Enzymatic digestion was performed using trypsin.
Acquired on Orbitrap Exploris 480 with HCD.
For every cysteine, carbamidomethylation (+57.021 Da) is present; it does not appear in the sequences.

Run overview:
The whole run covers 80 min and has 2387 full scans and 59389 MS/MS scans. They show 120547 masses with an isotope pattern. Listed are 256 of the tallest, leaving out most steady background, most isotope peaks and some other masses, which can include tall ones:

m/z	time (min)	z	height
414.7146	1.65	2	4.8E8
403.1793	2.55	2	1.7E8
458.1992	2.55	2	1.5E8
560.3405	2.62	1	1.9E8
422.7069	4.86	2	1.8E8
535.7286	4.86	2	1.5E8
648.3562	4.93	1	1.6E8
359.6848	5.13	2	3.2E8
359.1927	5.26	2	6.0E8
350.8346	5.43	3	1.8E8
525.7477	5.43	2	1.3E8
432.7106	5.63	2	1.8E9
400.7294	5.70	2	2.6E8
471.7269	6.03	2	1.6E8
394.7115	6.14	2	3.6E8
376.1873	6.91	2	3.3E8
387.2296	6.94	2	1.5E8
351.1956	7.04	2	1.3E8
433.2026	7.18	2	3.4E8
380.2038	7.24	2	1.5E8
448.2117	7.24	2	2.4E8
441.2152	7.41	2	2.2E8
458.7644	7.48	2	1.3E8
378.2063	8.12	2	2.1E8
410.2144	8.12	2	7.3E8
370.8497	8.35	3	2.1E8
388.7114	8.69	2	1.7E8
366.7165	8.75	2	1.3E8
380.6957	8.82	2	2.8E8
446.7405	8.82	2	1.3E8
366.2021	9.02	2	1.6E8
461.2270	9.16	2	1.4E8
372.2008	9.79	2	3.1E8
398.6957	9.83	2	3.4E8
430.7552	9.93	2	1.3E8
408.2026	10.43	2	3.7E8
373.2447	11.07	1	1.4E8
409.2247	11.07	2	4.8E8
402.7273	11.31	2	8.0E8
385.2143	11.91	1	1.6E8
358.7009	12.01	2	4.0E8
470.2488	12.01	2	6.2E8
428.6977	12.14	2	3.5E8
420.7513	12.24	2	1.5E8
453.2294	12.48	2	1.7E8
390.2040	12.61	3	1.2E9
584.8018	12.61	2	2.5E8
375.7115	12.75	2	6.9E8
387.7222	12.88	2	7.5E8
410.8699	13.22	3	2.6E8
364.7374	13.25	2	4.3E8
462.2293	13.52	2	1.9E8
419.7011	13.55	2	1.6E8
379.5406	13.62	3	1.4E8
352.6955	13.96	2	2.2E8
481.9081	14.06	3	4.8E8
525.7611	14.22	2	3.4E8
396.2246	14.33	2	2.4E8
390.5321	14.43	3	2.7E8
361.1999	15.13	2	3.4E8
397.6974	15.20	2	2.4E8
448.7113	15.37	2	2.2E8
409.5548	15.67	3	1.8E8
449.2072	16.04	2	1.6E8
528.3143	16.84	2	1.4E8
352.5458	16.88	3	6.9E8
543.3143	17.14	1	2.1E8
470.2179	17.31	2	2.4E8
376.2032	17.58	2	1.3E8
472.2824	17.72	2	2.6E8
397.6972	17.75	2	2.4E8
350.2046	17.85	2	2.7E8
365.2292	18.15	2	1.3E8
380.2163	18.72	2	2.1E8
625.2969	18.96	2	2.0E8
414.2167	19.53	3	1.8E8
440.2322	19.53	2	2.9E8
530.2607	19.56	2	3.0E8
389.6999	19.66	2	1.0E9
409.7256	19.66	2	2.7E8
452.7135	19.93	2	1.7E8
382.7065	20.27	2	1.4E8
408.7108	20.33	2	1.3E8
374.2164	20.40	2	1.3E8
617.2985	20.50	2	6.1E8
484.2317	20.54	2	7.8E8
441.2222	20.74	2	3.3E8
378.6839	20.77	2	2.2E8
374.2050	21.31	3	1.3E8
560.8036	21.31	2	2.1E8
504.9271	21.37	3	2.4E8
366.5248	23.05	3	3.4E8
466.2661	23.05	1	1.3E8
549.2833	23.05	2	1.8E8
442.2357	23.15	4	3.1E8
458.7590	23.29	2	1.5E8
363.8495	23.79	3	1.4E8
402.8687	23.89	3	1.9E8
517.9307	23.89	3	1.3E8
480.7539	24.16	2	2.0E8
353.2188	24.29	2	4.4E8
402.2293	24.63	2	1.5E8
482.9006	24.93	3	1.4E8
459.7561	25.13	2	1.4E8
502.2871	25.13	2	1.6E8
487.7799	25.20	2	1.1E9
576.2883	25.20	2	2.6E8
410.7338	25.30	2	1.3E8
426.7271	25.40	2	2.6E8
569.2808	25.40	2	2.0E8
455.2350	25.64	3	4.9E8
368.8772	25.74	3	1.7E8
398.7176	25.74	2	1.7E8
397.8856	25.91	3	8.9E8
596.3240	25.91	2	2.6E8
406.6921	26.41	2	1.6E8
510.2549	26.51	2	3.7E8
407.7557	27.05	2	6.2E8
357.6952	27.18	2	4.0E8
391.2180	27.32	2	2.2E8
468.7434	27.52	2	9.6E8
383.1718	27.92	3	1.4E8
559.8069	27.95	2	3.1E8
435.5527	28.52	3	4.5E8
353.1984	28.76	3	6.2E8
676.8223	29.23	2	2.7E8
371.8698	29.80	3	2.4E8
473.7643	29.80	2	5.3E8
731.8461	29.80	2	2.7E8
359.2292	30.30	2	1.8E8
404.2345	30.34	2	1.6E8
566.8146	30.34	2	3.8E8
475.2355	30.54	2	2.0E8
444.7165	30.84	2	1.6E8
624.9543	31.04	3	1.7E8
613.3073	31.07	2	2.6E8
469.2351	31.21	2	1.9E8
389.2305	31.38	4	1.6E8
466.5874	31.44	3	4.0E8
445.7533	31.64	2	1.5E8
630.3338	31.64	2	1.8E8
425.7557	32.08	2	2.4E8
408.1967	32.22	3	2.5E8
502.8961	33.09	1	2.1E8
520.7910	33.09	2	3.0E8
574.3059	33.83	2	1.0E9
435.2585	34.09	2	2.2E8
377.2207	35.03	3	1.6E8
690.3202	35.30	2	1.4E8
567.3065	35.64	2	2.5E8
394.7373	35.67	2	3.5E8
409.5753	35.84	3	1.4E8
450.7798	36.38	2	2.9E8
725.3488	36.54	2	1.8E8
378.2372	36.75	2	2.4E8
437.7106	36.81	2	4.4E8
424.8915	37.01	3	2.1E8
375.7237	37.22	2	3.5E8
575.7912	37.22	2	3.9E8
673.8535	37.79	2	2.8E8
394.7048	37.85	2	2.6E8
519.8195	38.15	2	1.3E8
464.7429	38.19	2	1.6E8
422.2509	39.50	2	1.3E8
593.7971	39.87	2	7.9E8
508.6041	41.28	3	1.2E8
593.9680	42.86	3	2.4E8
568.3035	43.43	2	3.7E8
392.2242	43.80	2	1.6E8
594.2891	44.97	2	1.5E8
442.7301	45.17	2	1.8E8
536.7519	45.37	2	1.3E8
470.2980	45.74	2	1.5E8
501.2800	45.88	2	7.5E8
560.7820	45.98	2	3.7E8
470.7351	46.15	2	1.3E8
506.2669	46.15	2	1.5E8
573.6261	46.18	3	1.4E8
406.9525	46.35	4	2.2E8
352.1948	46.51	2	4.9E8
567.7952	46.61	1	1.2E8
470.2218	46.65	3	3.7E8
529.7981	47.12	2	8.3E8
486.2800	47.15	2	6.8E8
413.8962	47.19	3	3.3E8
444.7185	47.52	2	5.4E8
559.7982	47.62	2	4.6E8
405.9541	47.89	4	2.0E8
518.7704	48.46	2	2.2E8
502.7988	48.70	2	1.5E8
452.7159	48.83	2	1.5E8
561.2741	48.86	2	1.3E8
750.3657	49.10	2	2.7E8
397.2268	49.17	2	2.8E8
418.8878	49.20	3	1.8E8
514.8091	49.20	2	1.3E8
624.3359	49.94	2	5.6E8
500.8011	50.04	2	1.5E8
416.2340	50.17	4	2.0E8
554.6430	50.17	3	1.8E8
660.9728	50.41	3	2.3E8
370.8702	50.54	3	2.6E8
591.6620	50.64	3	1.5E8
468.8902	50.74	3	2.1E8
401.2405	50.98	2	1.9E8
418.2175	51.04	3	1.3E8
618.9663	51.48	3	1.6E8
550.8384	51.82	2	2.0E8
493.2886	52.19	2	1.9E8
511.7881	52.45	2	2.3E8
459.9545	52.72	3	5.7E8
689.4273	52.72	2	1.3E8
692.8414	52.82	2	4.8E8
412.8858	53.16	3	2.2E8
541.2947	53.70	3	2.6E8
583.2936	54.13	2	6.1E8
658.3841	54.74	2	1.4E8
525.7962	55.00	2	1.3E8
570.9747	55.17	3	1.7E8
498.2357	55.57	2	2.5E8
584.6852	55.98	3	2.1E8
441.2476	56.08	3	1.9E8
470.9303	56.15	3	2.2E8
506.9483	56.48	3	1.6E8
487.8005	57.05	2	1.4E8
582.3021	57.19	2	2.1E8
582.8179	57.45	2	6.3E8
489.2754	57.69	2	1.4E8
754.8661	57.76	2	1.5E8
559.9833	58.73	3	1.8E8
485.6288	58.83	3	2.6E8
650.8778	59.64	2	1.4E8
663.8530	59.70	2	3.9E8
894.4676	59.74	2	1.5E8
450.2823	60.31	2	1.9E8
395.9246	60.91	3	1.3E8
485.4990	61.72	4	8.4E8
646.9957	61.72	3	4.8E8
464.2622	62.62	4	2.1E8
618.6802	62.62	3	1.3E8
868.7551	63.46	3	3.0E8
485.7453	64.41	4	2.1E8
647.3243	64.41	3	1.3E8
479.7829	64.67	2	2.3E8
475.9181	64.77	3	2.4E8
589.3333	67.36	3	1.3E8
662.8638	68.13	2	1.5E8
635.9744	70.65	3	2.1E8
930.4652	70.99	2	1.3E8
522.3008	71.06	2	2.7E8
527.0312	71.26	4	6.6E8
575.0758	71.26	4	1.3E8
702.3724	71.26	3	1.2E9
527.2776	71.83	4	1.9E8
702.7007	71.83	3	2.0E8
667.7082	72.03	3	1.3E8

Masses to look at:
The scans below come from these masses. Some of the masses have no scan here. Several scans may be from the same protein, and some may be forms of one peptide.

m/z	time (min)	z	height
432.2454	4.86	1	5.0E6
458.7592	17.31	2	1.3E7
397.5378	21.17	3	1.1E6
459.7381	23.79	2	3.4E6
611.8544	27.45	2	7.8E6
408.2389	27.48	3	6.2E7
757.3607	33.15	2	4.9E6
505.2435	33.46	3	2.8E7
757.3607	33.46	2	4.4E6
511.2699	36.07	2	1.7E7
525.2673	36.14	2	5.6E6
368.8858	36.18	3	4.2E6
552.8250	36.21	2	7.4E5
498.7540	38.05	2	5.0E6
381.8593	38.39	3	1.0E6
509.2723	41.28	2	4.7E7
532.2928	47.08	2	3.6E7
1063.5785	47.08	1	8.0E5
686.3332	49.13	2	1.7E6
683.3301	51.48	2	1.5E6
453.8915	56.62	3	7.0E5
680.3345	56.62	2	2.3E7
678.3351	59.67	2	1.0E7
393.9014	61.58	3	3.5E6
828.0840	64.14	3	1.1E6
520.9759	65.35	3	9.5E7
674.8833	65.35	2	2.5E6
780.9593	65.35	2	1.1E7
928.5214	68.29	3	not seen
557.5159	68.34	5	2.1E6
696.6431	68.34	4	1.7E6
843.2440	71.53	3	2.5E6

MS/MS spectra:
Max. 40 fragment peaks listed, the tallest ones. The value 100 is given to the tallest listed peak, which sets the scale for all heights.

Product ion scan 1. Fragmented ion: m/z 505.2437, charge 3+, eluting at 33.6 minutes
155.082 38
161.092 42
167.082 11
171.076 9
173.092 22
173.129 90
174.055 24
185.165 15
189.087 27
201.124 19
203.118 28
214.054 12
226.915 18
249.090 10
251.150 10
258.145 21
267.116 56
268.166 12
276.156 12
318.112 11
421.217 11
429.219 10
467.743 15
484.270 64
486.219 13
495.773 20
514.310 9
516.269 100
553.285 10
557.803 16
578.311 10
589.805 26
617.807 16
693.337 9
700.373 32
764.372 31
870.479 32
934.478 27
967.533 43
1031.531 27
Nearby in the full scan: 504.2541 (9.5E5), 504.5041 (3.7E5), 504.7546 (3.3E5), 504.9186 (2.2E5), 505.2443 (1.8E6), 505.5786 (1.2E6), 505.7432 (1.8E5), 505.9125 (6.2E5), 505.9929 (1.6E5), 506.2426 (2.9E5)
Fragment assignments: 578.311 y4, 693.337 y5, 764.372 y6, 934.478 y8, 467.743 y8++, 1031.531 y9, 516.269 y9++, 189.087 b2, 258.145 y2-NH3, 514.310 y4-CH4SO, 700.373 y6-CH4SO, 870.479 y8-CH4SO, 967.533 y9-CH4SO, 484.270 y9-CH4SO++, 171.076 b2-H2O, 161.092 a2, 268.166 internal PGI
Call: STMYPGIADRM[+15.9949]QK
Confidence: 99%

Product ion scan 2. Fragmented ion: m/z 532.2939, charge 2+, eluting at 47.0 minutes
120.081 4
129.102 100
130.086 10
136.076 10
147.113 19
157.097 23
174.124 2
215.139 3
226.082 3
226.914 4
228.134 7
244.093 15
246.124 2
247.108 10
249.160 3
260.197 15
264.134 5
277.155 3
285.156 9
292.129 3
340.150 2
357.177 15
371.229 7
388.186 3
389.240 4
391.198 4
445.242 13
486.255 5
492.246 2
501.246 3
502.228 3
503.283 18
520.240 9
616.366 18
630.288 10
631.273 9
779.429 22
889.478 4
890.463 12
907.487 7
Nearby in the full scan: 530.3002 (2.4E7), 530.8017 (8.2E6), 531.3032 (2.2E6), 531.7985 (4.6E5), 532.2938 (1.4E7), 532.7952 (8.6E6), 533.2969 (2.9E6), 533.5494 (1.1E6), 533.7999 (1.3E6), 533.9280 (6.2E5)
Fragment assignments: 147.113 y1, 260.197 y2, 389.240 y3, 503.283 y4, 616.366 y5, 779.429 y6, 907.487 y7, 157.097 b2, 285.156 b3, 130.086 y1-NH3, 371.229 y3-H2O, 486.255 y4-NH3, 889.478 y7-H2O, 890.463 y7-NH3, 445.242 y7-H2O++, 129.102 a2, 226.082 internal NE-H2O, 228.134 internal VQ, 244.093 internal NE, 249.160 internal YL-CO, 264.134 internal QY-CO, 277.155 internal YL, 292.129 internal QY, 357.177 internal LNE, 391.198 internal VQY, 520.240 internal YLNE, 136.076 Y immonium
Call: GVQYLNEIK
Confidence: 99%

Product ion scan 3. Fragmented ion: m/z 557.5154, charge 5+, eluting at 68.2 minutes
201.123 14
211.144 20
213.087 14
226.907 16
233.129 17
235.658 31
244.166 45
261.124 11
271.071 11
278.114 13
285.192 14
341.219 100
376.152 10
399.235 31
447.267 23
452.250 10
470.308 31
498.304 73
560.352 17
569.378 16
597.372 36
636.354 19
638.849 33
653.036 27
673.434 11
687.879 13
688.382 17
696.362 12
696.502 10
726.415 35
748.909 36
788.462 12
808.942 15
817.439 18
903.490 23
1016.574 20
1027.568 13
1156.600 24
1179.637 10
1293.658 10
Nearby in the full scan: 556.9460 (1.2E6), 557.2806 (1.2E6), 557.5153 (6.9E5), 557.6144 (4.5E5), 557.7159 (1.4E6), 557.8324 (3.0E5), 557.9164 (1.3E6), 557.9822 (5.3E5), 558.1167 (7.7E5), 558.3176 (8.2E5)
Fragment assignments: 244.166 y2, 341.219 y3, 748.909 y13++, 817.439 y14++, 653.036 y17+++, 399.235 b3, 498.304 b4, 597.372 b5, 726.415 b6, 452.250 y4-H2O, 470.308 a4, 569.378 a5, 211.144 internal PL
Call: LREVVETPLLHPERFVN[+0.9840]LGIEPPK
Confidence: 75%
Other contenders: another sequence or form, 25%

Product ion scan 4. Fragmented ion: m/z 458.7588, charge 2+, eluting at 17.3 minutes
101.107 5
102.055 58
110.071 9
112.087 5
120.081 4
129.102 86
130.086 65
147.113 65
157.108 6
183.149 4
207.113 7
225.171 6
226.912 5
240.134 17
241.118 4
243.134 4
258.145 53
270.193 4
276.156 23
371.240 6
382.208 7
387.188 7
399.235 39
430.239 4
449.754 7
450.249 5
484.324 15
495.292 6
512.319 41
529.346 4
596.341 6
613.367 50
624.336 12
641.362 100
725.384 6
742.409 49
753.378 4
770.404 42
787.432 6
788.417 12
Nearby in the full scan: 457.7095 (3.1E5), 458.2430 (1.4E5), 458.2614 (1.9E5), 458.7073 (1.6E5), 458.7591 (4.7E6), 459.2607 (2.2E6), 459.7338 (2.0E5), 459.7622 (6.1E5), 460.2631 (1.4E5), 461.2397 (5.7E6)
Fragment assignments: 147.113 y1, 276.156 y2, 270.193 b2, 399.235 b3, 512.319 b4, 641.362 b5, 770.404 b6, 129.102 y1-H2O, 130.086 y1-NH3, 258.145 y2-H2O, 387.188 y3-H2O, 382.208 b3-NH3, 495.292 b4-NH3, 624.336 b5-NH3, 753.378 b6-NH3, 371.240 a3, 484.324 a4, 613.367 a5, 742.409 a6, 449.754 prec-H2O++, 450.249 prec-NH3++, 243.134 internal LE, 101.107 K immonium, 102.055 E immonium, 112.087 R-NH3 immonium
Call: RLEIEEK
Confidence: 95%

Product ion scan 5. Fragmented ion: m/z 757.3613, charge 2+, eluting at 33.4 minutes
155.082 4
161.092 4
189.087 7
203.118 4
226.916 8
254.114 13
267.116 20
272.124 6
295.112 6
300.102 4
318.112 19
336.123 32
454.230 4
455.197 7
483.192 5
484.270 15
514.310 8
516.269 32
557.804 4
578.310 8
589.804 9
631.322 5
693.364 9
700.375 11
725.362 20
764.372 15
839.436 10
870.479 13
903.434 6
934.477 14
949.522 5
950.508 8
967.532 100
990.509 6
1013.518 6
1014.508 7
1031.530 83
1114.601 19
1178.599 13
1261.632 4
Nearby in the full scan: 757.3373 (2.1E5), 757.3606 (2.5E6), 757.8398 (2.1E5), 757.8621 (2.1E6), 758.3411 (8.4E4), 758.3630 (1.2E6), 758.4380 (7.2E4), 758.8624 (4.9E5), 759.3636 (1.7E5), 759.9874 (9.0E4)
Same neutral mass as scan 1, in a different charge state and at about the same time. Recurring here: scan 1's b2, y4, y6, y8, y9 and y9++.
Fragment assignments: 578.310 y4, 764.372 y6, 934.477 y8, 1031.530 y9, 516.269 y9++, 189.087 b2, 483.192 b4, 514.310 y4-CH4SO, 700.375 y6-CH4SO, 870.479 y8-CH4SO, 967.532 y9-CH4SO, 1013.518 y9-H2O, 1014.508 y9-NH3, 484.270 y9-CH4SO++, 1261.632 y11-CH4SO, 161.092 a2, 455.197 a4, 725.362 prec-CH4SO++, 454.230 internal PGIAD
Call: STMYPGIADRM[+15.9949]QK
Confidence: 90%

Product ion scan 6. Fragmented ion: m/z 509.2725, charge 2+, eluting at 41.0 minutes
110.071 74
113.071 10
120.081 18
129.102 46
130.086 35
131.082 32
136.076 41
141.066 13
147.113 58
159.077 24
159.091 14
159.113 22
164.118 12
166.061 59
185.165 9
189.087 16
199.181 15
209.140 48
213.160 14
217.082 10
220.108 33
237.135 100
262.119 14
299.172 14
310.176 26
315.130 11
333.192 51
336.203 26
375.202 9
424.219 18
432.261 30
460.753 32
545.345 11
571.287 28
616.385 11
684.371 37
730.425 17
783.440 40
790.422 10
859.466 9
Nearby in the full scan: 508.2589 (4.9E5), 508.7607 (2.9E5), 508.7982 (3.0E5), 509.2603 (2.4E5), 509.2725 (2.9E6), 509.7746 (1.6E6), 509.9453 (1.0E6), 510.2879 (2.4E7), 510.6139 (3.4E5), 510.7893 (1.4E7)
Fragment assignments: 147.113 y1, 333.192 y2, 432.261 y3, 545.345 y4, 616.385 y5, 730.425 y6, 859.466 y7, 159.077 b2, 129.102 y1-H2O, 130.086 y1-NH3, 141.066 b2-H2O, 131.082 a2, 299.172 internal NAI, 315.130 internal ENA, 159.091 W immonium
Call: ASENAIVWK
Confidence: 99%

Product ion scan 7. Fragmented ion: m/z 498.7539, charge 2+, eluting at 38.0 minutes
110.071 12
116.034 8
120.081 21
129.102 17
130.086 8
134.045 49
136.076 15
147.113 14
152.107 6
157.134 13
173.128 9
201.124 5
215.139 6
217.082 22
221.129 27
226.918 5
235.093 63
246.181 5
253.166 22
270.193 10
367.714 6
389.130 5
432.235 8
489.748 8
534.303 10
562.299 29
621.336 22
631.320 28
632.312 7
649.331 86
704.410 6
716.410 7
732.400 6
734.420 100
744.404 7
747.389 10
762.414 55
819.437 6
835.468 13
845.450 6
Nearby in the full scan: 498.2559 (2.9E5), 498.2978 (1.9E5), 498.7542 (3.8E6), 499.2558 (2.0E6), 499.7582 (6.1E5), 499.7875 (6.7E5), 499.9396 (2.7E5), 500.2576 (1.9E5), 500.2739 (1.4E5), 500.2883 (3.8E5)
Fragment assignments: 134.045 y1, 235.093 y2, 270.193 b2, 562.299 b4, 649.331 b5, 762.414 b6, 432.235 b7++, 116.034 y1-H2O, 217.082 y2-H2O, 253.166 b2-NH3, 631.320 b5-H2O, 744.404 b6-H2O, 845.450 b7-H2O, 534.303 a4, 621.336 a5, 734.420 a6, 489.748 prec-H2O++, 173.128 internal SL-CO, 201.124 internal SL, 215.139 internal LT, 136.076 Y immonium
Call: IRYESLTD
Confidence: 99%

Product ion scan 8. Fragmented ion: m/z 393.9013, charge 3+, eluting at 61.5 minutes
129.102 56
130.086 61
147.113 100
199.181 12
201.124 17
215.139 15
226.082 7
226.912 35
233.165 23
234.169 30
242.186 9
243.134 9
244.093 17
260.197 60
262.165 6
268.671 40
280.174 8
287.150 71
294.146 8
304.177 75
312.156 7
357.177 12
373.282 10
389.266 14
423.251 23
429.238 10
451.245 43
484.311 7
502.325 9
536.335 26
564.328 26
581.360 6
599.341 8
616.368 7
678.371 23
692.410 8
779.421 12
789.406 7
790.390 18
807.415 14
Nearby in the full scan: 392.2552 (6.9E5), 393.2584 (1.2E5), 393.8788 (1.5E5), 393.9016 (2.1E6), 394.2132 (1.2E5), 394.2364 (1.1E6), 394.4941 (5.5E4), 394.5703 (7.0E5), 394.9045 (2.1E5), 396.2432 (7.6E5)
Fragment assignments: 147.113 y1, 260.197 y2, 373.282 y3, 502.325 y4, 616.368 y5, 304.177 b2, 451.245 b3, 564.328 b4, 678.371 b5, 807.415 b6, 129.102 y1-H2O, 130.086 y1-NH3, 242.186 y2-H2O, 484.311 y4-H2O, 599.341 y5-NH3, 287.150 b2-NH3, 789.406 b6-H2O, 790.390 b6-NH3, 423.251 a3, 536.335 a4, 779.421 a6, 215.139 internal EL-CO, 226.082 internal NE-H2O, 243.134 internal EL, 244.093 internal NE, 357.177 internal LNE
Call: FRFLNELIK
Confidence: 99%

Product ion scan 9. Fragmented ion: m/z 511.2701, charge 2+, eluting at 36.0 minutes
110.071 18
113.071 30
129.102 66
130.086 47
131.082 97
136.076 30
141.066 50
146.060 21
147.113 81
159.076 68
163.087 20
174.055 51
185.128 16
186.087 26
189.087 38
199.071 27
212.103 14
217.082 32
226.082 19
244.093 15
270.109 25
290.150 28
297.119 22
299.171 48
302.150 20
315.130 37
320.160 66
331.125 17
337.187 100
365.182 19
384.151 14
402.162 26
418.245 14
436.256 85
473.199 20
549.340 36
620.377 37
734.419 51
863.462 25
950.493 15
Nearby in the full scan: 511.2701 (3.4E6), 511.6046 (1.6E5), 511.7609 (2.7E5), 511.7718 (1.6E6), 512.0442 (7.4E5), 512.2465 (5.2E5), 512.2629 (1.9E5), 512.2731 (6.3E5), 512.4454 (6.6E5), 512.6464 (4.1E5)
Against scan 6, this peptide measures about 4.00 Da heavier. Recurring here: that scan's b2 and y1. Moved by the same mass: scan 6's y2 to 337.187, y3 to 436.256, y4 to 549.340, y5 to 620.377, y6 to 734.419.
Fragment assignments: 147.113 y1, 337.187 y2, 436.256 y3, 549.340 y4, 620.377 y5, 734.419 y6, 863.462 y7, 950.493 y8, 159.076 b2, 402.162 b4, 473.199 b5, 129.102 y1-H2O, 130.086 y1-NH3, 320.160 y2-NH3, 418.245 y3-H2O, 141.066 b2-H2O, 270.109 b3-H2O, 384.151 b4-H2O, 131.082 a2, 185.128 internal AI, 186.087 internal NA, 189.087 internal SE-CO, 199.071 internal SE-H2O, 217.082 internal SE, 226.082 internal EN-H2O, 244.093 internal EN, 290.150 internal VW[+3.9949], 297.119 internal ENA-H2O, 299.171 internal NAI, 315.130 internal ENA, 331.125 internal SEN
Call: ASENAIVW[+3.9949]K
Confidence: 90%

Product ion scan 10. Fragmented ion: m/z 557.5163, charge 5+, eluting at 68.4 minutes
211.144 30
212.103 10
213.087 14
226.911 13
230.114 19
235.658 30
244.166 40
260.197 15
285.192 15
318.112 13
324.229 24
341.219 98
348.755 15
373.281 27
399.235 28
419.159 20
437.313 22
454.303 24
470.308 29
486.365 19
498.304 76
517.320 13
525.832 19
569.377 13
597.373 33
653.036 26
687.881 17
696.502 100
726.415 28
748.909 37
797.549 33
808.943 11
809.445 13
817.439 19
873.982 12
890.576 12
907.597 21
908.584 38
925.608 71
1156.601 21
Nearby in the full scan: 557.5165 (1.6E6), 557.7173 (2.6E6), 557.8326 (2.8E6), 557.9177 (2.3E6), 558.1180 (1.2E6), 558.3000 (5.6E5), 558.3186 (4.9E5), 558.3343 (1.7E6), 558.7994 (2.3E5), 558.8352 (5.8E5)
Fragment assignments: 244.166 y2, 341.219 y3, 748.909 y13++, 817.439 y14++, 873.982 y15++, 653.036 y17+++, 399.235 b3, 498.304 b4, 597.373 b5, 726.415 b6, 809.445 b7-H2O, 470.308 a4, 569.377 a5, 324.229 internal PLL
Call: LREVVETPLLHPERFVN[+0.9840]LGIEPPK
Confidence: 75%
Other contenders: another sequence or form, 25%

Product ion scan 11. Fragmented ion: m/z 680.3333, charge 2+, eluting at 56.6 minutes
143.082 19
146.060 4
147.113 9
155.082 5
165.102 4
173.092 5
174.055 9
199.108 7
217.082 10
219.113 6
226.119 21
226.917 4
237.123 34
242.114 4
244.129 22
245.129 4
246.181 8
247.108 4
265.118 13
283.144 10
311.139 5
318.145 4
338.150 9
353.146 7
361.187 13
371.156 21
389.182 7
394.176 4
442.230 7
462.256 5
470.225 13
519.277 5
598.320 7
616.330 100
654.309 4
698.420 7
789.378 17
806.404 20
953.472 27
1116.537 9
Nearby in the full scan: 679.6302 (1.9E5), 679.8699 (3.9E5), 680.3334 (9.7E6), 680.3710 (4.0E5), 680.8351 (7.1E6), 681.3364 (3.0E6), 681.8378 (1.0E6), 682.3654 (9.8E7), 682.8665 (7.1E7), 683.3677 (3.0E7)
Fragment assignments: 147.113 y1, 246.181 y2, 462.256 y4, 519.277 y5, 616.330 y6, 806.404 y7, 953.472 y8, 1116.537 y9, 143.082 b2, 244.129 b3, 598.320 y6-H2O, 789.378 y7-NH3, 226.119 b3-H2O, 389.182 b4-H2O, 155.082 internal PG, 173.092 internal AT, 217.082 internal SE, 237.123 internal TY-CO, 242.114 internal PGS, 247.108 internal TY-H2O, 265.118 internal TY, 283.144 internal YF-CO, 311.139 internal YF, 338.150 internal FW[+3.9949], 371.156 internal PGSE, 470.225 internal PGSEV
Call: AATYFW[+3.9949]PGSEVK
Confidence: 90%

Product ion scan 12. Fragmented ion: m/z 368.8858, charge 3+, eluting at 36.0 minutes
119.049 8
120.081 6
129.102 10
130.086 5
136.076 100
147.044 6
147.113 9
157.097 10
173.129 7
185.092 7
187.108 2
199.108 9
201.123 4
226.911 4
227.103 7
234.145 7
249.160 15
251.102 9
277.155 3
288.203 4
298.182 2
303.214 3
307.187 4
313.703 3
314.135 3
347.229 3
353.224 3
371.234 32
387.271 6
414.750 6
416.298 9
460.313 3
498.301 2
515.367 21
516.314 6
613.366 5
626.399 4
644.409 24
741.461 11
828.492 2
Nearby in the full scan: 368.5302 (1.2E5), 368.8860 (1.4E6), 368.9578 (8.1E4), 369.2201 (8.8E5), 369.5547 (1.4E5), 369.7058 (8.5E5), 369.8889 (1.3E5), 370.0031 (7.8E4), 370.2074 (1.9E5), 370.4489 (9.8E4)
Fragment assignments: 147.113 y1, 303.214 y2, 416.298 y3, 515.367 y4, 644.409 y5, 741.461 y6, 371.234 y6++, 828.492 y7, 414.750 y7++, 277.155 b2, 129.102 y1-H2O, 130.086 y1-NH3, 626.399 y5-H2O, 313.703 y5-H2O++, 249.160 a2, 157.097 internal SP-CO, 173.129 internal LS-CO, 185.092 internal SP, 199.108 internal PE-CO, 201.123 internal LS, 227.103 internal PE, 314.135 internal SPE, 498.301 internal EVLR, 136.076 Y immonium
Call: YLSPEVLRK
Confidence: 99%

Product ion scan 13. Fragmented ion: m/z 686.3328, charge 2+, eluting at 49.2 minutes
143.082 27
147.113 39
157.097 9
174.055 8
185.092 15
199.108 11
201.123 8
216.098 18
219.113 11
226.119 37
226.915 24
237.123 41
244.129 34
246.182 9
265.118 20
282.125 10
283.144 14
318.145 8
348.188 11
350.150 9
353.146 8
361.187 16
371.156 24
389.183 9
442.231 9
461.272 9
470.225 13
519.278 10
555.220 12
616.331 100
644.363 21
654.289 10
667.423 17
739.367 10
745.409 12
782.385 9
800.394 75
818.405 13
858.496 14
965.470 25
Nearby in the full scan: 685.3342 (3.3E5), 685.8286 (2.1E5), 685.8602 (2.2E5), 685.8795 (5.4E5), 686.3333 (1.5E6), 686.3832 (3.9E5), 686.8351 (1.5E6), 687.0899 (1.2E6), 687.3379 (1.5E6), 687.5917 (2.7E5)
Relative to scan 11, the neutral mass is about 12.00 Da heavier. Recurring here: that scan's b2, b3, y1, y2, y5 and y6. Moved by the same mass: scan 11's y7 to 818.405, y8 to 965.470.
Fragment assignments: 147.113 y1, 246.182 y2, 519.278 y5, 616.331 y6, 818.405 y7, 965.470 y8, 143.082 b2, 244.129 b3, 800.394 y7-H2O, 226.119 b3-H2O, 389.183 b4-H2O, 237.123 internal TY-CO, 265.118 internal TY, 350.150 internal FW[+15.9949], 371.156 internal PGSE, 470.225 internal PGSEV
Call: AATYFW[+15.9949]PGSEVK
Confidence: 90%

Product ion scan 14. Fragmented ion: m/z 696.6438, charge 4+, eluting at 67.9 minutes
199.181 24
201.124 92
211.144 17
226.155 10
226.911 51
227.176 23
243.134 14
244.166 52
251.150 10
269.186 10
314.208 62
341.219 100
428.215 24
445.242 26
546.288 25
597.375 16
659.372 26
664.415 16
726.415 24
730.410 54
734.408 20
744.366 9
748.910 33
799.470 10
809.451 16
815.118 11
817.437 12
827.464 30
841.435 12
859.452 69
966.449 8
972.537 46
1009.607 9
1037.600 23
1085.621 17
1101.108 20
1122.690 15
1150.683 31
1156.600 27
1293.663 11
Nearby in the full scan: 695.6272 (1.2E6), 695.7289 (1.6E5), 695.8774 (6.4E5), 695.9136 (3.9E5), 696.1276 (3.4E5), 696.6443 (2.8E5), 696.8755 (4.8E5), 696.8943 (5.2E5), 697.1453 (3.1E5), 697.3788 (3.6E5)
Fragment assignments: 244.166 y2, 341.219 y3, 748.910 y13++, 817.437 y14++, 597.375 b5, 726.415 b6, 827.464 b7, 1037.600 b9, 1150.683 b10, 1101.108 b19++, 734.408 b19+++, 815.118 b21+++, 226.155 y2-H2O, 809.451 b7-H2O, 799.470 a7, 1009.607 a9, 1122.690 a10, 744.366 internal PERFVN[+0.9840]
Call: LREVVETPLLHPERFVN[+0.9840]LGIEPPK
Confidence: 75%
Other contenders: another sequence or form, 25%

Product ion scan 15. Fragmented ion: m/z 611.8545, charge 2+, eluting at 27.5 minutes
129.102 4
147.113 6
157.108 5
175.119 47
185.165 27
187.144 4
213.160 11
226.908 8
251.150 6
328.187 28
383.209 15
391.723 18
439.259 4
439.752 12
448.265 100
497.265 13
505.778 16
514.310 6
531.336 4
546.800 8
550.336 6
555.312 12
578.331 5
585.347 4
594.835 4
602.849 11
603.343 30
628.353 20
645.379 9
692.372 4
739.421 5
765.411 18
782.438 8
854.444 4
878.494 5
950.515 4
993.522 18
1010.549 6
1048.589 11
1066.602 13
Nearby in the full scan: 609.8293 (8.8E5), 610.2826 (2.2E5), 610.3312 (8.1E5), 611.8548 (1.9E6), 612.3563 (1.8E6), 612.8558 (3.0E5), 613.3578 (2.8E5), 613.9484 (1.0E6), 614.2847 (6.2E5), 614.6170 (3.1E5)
Fragment assignments: 175.119 y1, 531.336 y4, 645.379 y5, 782.438 y6, 391.723 y6++, 448.265 y7++, 1010.549 y8, 505.778 y8++, 555.312 y9++, 213.160 b2, 328.187 b3, 578.331 b5, 692.372 b6, 1048.589 b9, 157.108 y1-H2O, 514.310 y4-NH3, 628.353 y5-NH3, 765.411 y6-NH3, 383.209 y6-NH3++, 878.494 y7-NH3, 439.259 y7-H2O++, 439.752 y7-NH3++, 993.522 y8-NH3, 497.265 y8-NH3++, 546.800 y9-NH3++, 185.165 a2, 550.336 a5, 602.849 prec-H2O++, 603.343 prec-NH3++, 251.150 internal LH
Call: IVDLHNSLRR
Confidence: 99%

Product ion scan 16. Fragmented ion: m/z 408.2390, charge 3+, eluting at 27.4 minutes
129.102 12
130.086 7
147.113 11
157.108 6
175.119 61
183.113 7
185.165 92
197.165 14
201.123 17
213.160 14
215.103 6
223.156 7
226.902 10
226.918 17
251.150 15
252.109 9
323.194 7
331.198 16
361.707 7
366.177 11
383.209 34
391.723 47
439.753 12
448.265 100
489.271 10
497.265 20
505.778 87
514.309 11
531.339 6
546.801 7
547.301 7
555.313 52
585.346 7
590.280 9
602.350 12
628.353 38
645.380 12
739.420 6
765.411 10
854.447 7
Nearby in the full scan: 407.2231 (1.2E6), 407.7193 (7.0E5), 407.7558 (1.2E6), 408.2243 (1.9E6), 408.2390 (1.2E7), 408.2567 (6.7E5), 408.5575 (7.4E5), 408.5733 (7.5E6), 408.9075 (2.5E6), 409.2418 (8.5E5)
The same neutral mass as scan 15, in a different charge state and at about the same time. Recurring here: that scan's b2, y1, y4, y5, y6++, y7++, y8++ and y9++.
Fragment assignments: 175.119 y1, 531.339 y4, 645.380 y5, 323.194 y5++, 391.723 y6++, 448.265 y7++, 505.778 y8++, 555.313 y9++, 213.160 b2, 157.108 y1-H2O, 514.309 y4-NH3, 628.353 y5-NH3, 765.411 y6-NH3, 383.209 y6-NH3++, 439.753 y7-NH3++, 497.265 y8-NH3++, 546.801 y9-NH3++, 185.165 a2, 183.113 internal SL-H2O, 201.123 internal SL, 215.103 internal VD, 223.156 internal LH-CO, 251.150 internal LH, 252.109 internal HN, 366.177 internal DLH, 547.301 y9-NH3++ 13C
Call: IVDLHNSLRR
Confidence: 99%

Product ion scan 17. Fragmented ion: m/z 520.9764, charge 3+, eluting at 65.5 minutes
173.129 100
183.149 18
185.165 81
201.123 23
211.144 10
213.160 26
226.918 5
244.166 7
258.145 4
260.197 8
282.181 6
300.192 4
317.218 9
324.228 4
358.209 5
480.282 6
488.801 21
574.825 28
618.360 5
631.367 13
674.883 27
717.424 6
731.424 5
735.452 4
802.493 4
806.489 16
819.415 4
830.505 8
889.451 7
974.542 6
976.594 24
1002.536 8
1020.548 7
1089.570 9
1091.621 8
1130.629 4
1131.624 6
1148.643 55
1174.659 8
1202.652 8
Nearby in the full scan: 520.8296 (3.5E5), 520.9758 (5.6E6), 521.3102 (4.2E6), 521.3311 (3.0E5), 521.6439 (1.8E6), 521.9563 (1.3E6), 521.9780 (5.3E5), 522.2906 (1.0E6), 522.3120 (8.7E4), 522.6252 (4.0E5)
Fragment assignments: 260.197 y2, 317.218 y3, 480.282 y4, 735.452 y6, 806.489 y7, 976.594 y9, 488.801 y9++, 1091.621 y10, 1148.643 y11, 574.825 y11++, 631.367 y12++, 674.883 y13++, 731.424 y14++, 213.160 b2, 300.192 b3, 1130.629 y11-H2O, 1131.624 y11-NH3, 282.181 b3-H2O, 185.165 a2, 173.129 internal LS-CO, 201.123 internal LS, 258.145 internal SIG
Call: VLSIGDGIARVYGLK
Confidence: 99%

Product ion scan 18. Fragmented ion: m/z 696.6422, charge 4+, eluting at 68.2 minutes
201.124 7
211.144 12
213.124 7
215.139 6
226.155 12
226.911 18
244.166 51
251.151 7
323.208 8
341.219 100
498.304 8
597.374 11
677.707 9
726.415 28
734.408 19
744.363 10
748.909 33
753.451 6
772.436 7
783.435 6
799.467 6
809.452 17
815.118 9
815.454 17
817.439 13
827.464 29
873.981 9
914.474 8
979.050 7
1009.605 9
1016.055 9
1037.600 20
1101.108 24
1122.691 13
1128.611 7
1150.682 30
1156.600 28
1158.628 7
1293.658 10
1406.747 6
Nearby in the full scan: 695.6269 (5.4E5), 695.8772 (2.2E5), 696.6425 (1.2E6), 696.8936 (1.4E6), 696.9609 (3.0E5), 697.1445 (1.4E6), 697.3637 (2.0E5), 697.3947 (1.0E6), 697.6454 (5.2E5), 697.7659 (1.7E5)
Fragment assignments: 244.166 y2, 341.219 y3, 753.451 y7, 748.909 y13++, 817.439 y14++, 873.981 y15++, 979.050 y17++, 498.304 b4, 597.374 b5, 726.415 b6, 827.464 b7, 1037.600 b9, 1150.682 b10, 1016.055 b17++, 677.707 b17+++, 1101.108 b19++, 734.408 b19+++, 815.118 b21+++, 226.155 y2-H2O, 323.208 y3-H2O, 809.452 b7-H2O, 799.467 a7, 1009.605 a9, 1122.691 a10, 211.144 internal PL, 251.151 internal LH, 744.363 internal PERFVN[+0.9840], 815.454 b21+++ 13C
Call: LREVVETPLLHPERFVN[+0.9840]LGIEPPK
Confidence: 80%
Other contenders: another sequence or form, 20%

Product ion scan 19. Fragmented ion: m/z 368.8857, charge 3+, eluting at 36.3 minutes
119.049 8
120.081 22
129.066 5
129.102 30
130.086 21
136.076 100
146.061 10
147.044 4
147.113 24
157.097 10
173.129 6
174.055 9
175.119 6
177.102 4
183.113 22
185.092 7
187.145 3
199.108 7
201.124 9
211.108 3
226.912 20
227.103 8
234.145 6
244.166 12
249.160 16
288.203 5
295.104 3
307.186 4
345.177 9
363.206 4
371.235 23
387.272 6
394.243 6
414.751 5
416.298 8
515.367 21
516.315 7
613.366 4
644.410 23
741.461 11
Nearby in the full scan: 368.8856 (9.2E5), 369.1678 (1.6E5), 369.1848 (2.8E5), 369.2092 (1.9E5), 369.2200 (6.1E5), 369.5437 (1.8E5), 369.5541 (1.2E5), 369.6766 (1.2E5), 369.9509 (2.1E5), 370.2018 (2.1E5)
Same precursor as scan 12 and at about the same time. Shared peaks include scan 12's y1, y3, y4, y5, y6, y6++ and y7++.
Fragment assignments: 147.113 y1, 416.298 y3, 515.367 y4, 644.410 y5, 741.461 y6, 371.235 y6++, 414.751 y7++, 129.102 y1-H2O, 130.086 y1-NH3, 249.160 a2, 363.206 prec-NH3+++, 157.097 internal SP-CO, 173.129 internal LS-CO, 183.113 internal LS-H2O, 185.092 internal SP, 199.108 internal PE-CO, 201.124 internal LS, 227.103 internal PE, 136.076 Y immonium
Call: YLSPEVLRK
Confidence: 99%

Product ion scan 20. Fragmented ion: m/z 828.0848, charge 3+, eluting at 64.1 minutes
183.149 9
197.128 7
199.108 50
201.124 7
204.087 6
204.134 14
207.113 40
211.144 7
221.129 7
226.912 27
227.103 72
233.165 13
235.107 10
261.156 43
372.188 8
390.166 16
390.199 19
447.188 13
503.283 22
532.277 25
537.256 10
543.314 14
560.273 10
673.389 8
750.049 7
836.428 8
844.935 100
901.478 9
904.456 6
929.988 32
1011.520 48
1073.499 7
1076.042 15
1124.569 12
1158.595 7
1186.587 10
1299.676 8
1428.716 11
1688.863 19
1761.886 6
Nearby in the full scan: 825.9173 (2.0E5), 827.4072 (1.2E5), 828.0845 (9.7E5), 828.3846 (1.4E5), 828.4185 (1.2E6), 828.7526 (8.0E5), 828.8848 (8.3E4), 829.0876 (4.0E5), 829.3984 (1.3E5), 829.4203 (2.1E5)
Fragment assignments: 204.134 y2, 261.156 y3, 390.199 y4, 503.283 y5, 673.389 y7, 904.456 y9, 1688.863 y16, 844.935 y16++, 901.478 y17++, 929.988 y18++, 1011.520 y19++, 1076.042 y20++, 1124.569 y21++, 750.049 y21+++, 235.107 b2, 372.188 y4-H2O, 836.428 y16-NH3++, 207.113 a2, 183.149 internal LP-CO, 199.108 internal PE-CO, 211.144 internal LP, 227.103 internal PE, 390.166 internal YPE, 447.188 internal PEYG, 560.273 internal PEYGL
Call: AYPEYGLPETSRTLCAGILEGGK
Confidence: 99%

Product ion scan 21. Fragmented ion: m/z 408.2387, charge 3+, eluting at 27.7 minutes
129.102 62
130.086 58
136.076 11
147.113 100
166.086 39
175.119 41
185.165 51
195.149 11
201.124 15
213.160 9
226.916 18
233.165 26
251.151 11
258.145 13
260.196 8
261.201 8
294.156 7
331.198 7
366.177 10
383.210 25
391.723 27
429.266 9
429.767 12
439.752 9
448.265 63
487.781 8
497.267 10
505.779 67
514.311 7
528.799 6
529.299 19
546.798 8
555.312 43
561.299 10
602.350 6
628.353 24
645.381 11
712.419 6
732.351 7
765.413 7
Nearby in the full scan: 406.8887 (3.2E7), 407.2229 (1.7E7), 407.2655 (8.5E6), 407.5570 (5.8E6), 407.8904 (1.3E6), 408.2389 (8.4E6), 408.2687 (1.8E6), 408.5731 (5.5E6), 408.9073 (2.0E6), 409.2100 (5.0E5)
The same neutral mass as scan 15, at another charge and at about the same time. Recurring here: that scan's b2, y1, y5, y6++, y7++, y8++ and y9++.
Fragment assignments: 175.119 y1, 645.381 y5, 391.723 y6++, 448.265 y7++, 505.779 y8++, 555.312 y9++, 213.160 b2, 514.311 y4-NH3, 628.353 y5-NH3, 765.413 y6-NH3, 383.210 y6-NH3++, 439.752 y7-NH3++, 497.267 y8-NH3++, 546.798 y9-NH3++, 195.149 b2-H2O, 185.165 a2, 201.124 internal SL, 251.151 internal LH, 366.177 internal DLH
Call: IVDLHNSLRR
Confidence: 99%

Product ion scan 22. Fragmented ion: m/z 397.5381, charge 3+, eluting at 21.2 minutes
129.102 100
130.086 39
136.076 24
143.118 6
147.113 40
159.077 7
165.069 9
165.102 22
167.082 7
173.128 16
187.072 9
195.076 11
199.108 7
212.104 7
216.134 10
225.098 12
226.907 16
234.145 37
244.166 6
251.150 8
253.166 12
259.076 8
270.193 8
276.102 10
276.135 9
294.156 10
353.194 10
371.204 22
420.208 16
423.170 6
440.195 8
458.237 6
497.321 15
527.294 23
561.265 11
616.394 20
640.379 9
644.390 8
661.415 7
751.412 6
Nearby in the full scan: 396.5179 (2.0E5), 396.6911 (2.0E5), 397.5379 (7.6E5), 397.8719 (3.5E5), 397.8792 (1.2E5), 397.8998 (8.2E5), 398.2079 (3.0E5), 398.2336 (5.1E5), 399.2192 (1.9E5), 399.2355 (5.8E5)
Fragment assignments: 147.113 y1, 234.145 y2, 371.204 y3, 527.294 y5, 640.379 y6, 458.237 y8++, 276.135 b2, 423.170 b3, 129.102 y1-H2O, 130.086 y1-NH3, 216.134 y2-H2O, 353.194 y3-H2O, 751.412 y7-NH3, 294.156 internal GVH
Call: FQM[+15.9949]QLGVHSK
Confidence: 99%

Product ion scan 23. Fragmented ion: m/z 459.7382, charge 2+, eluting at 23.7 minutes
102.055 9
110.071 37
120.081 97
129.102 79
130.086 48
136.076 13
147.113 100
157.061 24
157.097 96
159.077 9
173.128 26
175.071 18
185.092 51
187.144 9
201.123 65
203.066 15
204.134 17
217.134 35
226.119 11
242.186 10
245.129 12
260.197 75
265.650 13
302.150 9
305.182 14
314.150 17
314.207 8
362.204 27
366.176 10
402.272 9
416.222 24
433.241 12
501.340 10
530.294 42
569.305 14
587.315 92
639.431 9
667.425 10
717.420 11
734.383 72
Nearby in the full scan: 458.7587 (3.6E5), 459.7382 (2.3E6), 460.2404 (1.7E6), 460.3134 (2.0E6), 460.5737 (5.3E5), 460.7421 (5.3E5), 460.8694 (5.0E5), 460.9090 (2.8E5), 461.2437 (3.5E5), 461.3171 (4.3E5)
Fragment assignments: 147.113 y1, 204.134 y2, 305.182 y3, 362.204 y4, 433.241 y5, 530.294 y6, 265.650 y6++, 587.315 y7, 734.383 y8, 416.222 y9++, 185.092 b2, 129.102 y1-H2O, 130.086 y1-NH3, 569.305 y7-H2O, 314.150 b3-H2O, 157.097 a2, 159.077 internal GT, 217.134 internal PF-CO, 226.119 internal GPA, 245.129 internal PF, 302.150 internal PFG, 120.081 F immonium
Call: SPFGPAGTGK
Confidence: 99%

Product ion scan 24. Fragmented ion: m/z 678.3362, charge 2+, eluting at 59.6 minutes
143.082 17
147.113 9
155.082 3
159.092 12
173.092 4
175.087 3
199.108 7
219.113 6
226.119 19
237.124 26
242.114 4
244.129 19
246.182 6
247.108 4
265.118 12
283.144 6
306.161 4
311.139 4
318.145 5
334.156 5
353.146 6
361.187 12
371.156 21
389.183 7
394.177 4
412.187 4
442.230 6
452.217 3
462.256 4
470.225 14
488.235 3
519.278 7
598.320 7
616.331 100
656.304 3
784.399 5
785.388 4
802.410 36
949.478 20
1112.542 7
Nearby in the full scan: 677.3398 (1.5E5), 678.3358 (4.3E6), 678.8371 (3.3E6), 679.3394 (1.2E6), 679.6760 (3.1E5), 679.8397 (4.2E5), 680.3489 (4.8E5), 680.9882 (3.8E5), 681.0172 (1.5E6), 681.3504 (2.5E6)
Against scan 11, the neutral mass is about 3.99 Da lighter. Recurring here: that scan's b2, b3, y1, y2, y4, y5 and y6. Moved by the same mass: scan 11's y7 to 802.410, y8 to 949.478, y9 to 1112.542.
Fragment assignments: 147.113 y1, 246.182 y2, 462.256 y4, 519.278 y5, 616.331 y6, 802.410 y7, 949.478 y8, 1112.542 y9, 143.082 b2, 244.129 b3, 598.320 y6-H2O, 784.399 y7-H2O, 785.388 y7-NH3, 226.119 b3-H2O, 389.183 b4-H2O, 155.082 internal PG, 173.092 internal AT, 237.124 internal TY-CO, 242.114 internal PGS, 247.108 internal TY-H2O, 265.118 internal TY, 283.144 internal YF-CO, 306.161 internal FW-CO, 311.139 internal YF, 334.156 internal FW, 371.156 internal PGSE, 394.177 internal TYF-H2O, 412.187 internal TYF, 470.225 internal PGSEV, 159.092 W immonium
Call: AATYFWPGSEVK
Confidence: 99%

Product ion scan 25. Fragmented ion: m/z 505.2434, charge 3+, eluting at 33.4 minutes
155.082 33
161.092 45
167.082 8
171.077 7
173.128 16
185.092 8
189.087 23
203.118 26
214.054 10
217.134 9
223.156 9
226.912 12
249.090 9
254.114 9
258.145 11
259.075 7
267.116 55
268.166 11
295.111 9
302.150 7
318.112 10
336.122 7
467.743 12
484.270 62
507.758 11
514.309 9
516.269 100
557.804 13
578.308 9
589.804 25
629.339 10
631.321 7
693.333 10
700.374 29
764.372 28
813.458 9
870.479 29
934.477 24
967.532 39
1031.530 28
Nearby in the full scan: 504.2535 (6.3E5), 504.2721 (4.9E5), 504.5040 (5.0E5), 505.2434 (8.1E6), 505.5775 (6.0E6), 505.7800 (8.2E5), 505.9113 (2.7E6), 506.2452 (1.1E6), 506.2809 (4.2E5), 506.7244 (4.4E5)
Same neutral mass as scan 5, at another charge and at about the same time. The peaks in common include scan 5's b2, y4, y6, y8, y9 and y9++.
Fragment assignments: 578.308 y4, 693.333 y5, 764.372 y6, 934.477 y8, 467.743 y8++, 1031.530 y9, 516.269 y9++, 189.087 b2, 258.145 y2-NH3, 514.309 y4-CH4SO, 629.339 y5-CH4SO, 700.374 y6-CH4SO, 813.458 y7-CH4SO, 870.479 y8-CH4SO, 967.532 y9-CH4SO, 484.270 y9-CH4SO++, 507.758 y9-NH3++, 171.077 b2-H2O, 161.092 a2, 268.166 internal PGI
Call: STMYPGIADRM[+15.9949]QK
Confidence: 99%

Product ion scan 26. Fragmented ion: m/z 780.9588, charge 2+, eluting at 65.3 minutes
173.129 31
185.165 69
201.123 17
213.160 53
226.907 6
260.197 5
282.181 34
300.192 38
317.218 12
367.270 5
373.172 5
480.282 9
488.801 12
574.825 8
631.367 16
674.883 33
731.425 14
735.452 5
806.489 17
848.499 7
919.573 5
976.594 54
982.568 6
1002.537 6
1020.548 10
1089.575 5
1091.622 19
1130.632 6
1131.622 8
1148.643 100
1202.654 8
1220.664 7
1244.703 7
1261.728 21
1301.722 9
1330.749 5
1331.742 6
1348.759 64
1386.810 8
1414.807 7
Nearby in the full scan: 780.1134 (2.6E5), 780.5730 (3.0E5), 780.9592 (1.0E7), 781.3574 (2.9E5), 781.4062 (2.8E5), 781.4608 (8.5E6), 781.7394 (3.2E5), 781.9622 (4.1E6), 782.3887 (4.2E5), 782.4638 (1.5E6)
The same neutral mass as scan 17, at another charge and at about the same time. Recurring here: scan 17's y9, y9++, y10, y11, y11++, y12++, y13++ and y14++.
Fragment assignments: 260.197 y2, 317.218 y3, 480.282 y4, 735.452 y6, 806.489 y7, 919.573 y8, 976.594 y9, 488.801 y9++, 1091.622 y10, 1148.643 y11, 574.825 y11++, 1261.728 y12, 631.367 y12++, 1348.759 y13, 674.883 y13++, 731.425 y14++, 213.160 b2, 300.192 b3, 982.568 b10, 1244.703 b12, 1301.722 b13, 1414.807 b14, 1130.632 y11-H2O, 1131.622 y11-NH3, 1330.749 y13-H2O, 1331.742 y13-NH3, 282.181 b3-H2O, 185.165 a2, 1386.810 a14, 173.129 internal LS-CO, 201.123 internal LS, 373.172 internal SIGD
Call: VLSIGDGIARVYGLK
Confidence: 99%

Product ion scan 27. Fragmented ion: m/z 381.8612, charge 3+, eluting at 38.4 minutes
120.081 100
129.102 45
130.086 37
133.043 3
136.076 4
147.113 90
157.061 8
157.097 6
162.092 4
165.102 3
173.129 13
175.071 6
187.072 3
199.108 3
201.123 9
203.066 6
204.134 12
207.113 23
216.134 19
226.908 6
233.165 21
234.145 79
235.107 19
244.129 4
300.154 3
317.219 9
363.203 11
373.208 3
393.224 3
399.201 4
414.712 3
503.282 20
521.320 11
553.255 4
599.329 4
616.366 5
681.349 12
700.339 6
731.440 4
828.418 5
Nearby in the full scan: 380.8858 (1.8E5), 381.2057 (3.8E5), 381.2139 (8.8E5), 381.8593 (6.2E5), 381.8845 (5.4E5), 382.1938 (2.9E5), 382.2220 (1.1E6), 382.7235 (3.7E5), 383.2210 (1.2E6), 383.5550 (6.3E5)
Fragment assignments: none
Call: not identified

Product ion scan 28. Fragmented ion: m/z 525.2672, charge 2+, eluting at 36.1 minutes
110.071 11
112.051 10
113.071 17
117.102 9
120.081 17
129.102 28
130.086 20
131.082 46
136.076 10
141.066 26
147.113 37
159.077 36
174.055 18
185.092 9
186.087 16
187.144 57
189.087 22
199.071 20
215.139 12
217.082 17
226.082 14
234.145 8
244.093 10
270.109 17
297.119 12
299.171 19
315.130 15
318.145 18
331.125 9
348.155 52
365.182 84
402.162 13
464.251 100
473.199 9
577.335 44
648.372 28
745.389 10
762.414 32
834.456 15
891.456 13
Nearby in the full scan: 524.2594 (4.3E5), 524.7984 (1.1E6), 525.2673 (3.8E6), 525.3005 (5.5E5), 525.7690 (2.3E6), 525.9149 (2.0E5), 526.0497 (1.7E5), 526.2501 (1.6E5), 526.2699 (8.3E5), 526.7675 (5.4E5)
Against scan 6, the neutral mass is about 31.99 Da heavier. Shared peaks include scan 6's b2 and y1. Shifted by that mass: that scan's y2 to 365.182, y3 to 464.251, y4 to 577.335, y5 to 648.372, y6 to 762.414.
Fragment assignments: 147.113 y1, 365.182 y2, 464.251 y3, 577.335 y4, 648.372 y5, 762.414 y6, 891.456 y7, 159.077 b2, 402.162 b4, 473.199 b5, 129.102 y1-H2O, 130.086 y1-NH3, 348.155 y2-NH3, 745.389 y6-NH3, 141.066 b2-H2O, 270.109 b3-H2O, 131.082 a2, 186.087 internal NA, 189.087 internal SE-CO, 199.071 internal SE-H2O, 217.082 internal SE, 226.082 internal EN-H2O, 244.093 internal EN, 297.119 internal ENA-H2O, 299.171 internal NAI, 315.130 internal ENA, 318.145 internal VW[+31.9898], 331.125 internal SEN
Call: ASENAIVW[+31.9898]K
Confidence: 90%

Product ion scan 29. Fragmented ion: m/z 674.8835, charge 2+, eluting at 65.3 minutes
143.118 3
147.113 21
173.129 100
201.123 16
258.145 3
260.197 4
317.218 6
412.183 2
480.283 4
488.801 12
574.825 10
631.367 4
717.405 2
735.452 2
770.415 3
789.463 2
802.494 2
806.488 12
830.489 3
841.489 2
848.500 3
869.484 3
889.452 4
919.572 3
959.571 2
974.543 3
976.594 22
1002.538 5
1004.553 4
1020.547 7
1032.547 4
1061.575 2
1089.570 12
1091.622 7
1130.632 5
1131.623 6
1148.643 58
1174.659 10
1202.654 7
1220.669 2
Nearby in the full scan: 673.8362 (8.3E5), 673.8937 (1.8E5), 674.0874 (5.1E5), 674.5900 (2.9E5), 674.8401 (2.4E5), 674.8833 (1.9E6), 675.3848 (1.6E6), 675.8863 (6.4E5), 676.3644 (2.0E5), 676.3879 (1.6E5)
Against scan 26, the neutral mass is about 212.15 Da lighter. The two peak together, so the shorter may have broken off the longer in the ion source. Shared peaks include scan 26's y7, y8, y9, y9++, y10, y11, y11++ and y12++. Moved by the same mass: that scan's b10 to 770.415 (b8 here), b12 to 1032.547 (b10 here), b13 to 1089.570 (b11 here), b14 to 1202.654 (b12 here).
Fragment assignments: 147.113 y1, 260.197 y2, 317.218 y3, 480.283 y4, 735.452 y6, 806.488 y7, 919.572 y8, 976.594 y9, 488.801 y9++, 1091.622 y10, 1148.643 y11, 574.825 y11++, 631.367 y12++, 201.123 b2, 258.145 b3, 770.415 b8, 869.484 b9, 1032.547 b10, 1089.570 b11, 1202.654 b12, 789.463 y7-NH3, 959.571 y9-NH3, 1130.632 y11-H2O, 1131.623 y11-NH3, 412.183 b5-H2O, 173.129 a2, 841.489 a9, 1004.553 a10, 1061.575 a11, 1174.659 a12
Call: SIGDGIARVYGLK
Confidence: 99%

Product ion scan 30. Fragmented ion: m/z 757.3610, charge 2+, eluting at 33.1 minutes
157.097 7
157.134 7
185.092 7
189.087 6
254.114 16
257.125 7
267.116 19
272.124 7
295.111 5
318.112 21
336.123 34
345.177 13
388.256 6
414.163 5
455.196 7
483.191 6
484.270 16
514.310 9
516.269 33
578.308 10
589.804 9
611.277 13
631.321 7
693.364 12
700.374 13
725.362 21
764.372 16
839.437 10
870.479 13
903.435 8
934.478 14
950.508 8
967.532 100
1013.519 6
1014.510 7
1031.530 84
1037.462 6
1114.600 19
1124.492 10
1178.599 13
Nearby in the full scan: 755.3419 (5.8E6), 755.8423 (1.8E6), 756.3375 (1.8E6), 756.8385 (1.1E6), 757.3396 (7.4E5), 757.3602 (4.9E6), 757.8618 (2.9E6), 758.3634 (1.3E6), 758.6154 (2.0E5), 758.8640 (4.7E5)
The same precursor as scan 5 and at about the same time. Shared peaks include that scan's b2, b4, y4, y6, y8, y9 and y9++.
Fragment assignments: 578.308 y4, 764.372 y6, 934.478 y8, 1031.530 y9, 516.269 y9++, 189.087 b2, 483.191 b4, 514.310 y4-CH4SO, 700.374 y6-CH4SO, 870.479 y8-CH4SO, 967.532 y9-CH4SO, 1013.519 y9-H2O, 1014.510 y9-NH3, 484.270 y9-CH4SO++, 611.277 b11-H2O++, 455.196 a4, 725.362 prec-CH4SO++
Call: STMYPGIADRM[+15.9949]QK
Confidence: 90%

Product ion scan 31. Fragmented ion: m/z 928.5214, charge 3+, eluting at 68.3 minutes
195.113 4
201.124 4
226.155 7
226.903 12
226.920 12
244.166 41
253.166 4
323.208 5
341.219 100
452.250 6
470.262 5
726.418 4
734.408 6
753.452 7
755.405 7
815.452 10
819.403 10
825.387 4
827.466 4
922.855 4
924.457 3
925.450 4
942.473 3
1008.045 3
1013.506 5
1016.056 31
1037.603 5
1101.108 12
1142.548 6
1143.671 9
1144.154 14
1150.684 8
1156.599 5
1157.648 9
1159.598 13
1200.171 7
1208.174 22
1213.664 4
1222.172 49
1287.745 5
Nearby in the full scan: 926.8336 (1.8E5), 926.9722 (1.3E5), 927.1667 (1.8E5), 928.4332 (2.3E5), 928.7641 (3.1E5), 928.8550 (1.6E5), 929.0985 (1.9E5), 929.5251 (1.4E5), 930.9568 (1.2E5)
Fragment assignments: 244.166 y2, 341.219 y3, 470.262 y4, 753.452 y7, 726.418 b6, 827.466 b7, 1037.603 b9, 1150.684 b10, 1287.745 b11, 1016.056 b17++, 1101.108 b19++, 1157.648 b20++, 1222.172 b21++, 226.155 y2-H2O, 323.208 y3-H2O, 452.250 y4-H2O, 253.166 b2-NH3, 1213.664 b21-NH3++, 195.113 internal PP
Call: LREVVETPLLHPERFVN[+0.9840]LGIEPPK
Confidence: 85%
Other contenders: another sequence or form, 15%

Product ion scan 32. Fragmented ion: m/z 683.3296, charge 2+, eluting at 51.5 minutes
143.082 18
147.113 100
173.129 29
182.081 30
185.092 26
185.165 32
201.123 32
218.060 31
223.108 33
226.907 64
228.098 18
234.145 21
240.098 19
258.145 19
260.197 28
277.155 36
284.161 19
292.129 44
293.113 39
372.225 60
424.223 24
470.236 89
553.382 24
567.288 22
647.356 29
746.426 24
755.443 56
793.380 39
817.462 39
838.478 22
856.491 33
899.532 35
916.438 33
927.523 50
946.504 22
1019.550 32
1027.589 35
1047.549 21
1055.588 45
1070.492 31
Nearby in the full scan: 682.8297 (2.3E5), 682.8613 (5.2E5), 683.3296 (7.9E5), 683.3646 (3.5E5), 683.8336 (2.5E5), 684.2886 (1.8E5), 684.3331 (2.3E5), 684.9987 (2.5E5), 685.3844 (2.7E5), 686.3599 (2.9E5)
Fragment assignments: 147.113 y1, 260.197 y2, 647.356 y5, 746.426 y6, 817.462 y7, 946.504 y8, 1047.549 y9, 218.060 b2
Call: GCTTEAVCNILK
Confidence: 99%

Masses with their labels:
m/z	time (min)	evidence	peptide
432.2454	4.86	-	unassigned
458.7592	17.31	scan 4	RLEIEEK
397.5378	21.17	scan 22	FQM[+15.9949]QLGVHSK
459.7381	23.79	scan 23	SPFGPAGTGK
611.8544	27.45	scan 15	IVDLHNSLRR
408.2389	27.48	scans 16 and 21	IVDLHNSLRR
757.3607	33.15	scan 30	STMYPGIADRM[+15.9949]QK
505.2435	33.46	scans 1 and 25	STMYPGIADRM[+15.9949]QK
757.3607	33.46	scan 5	STMYPGIADRM[+15.9949]QK
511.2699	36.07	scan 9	ASENAIVW[+3.9949]K
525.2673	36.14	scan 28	ASENAIVW[+31.9898]K
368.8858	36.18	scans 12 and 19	YLSPEVLRK
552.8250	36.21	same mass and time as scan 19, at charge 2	YLSPEVLRK
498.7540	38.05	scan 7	IRYESLTD
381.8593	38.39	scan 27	unassigned
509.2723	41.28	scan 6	ASENAIVWK
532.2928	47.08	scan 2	GVQYLNEIK
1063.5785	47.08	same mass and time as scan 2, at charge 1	GVQYLNEIK
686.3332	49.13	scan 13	AATYFW[+15.9949]PGSEVK
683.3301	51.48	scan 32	GCTTEAVCNILK
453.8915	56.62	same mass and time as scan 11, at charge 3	AATYFW[+3.9949]PGSEVK
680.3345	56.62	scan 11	AATYFW[+3.9949]PGSEVK
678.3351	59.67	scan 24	AATYFWPGSEVK
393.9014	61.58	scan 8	FRFLNELIK
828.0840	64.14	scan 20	AYPEYGLPETSRTLCAGILEGGK
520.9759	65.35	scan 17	VLSIGDGIARVYGLK
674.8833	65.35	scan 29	SIGDGIARVYGLK
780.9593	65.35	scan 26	VLSIGDGIARVYGLK
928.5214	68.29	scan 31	LREVVETPLLHPERFVN[+0.9840]LGIEPPK
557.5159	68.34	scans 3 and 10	LREVVETPLLHPERFVN[+0.9840]LGIEPPK (uncertain)
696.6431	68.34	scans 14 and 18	LREVVETPLLHPERFVN[+0.9840]LGIEPPK (uncertain)
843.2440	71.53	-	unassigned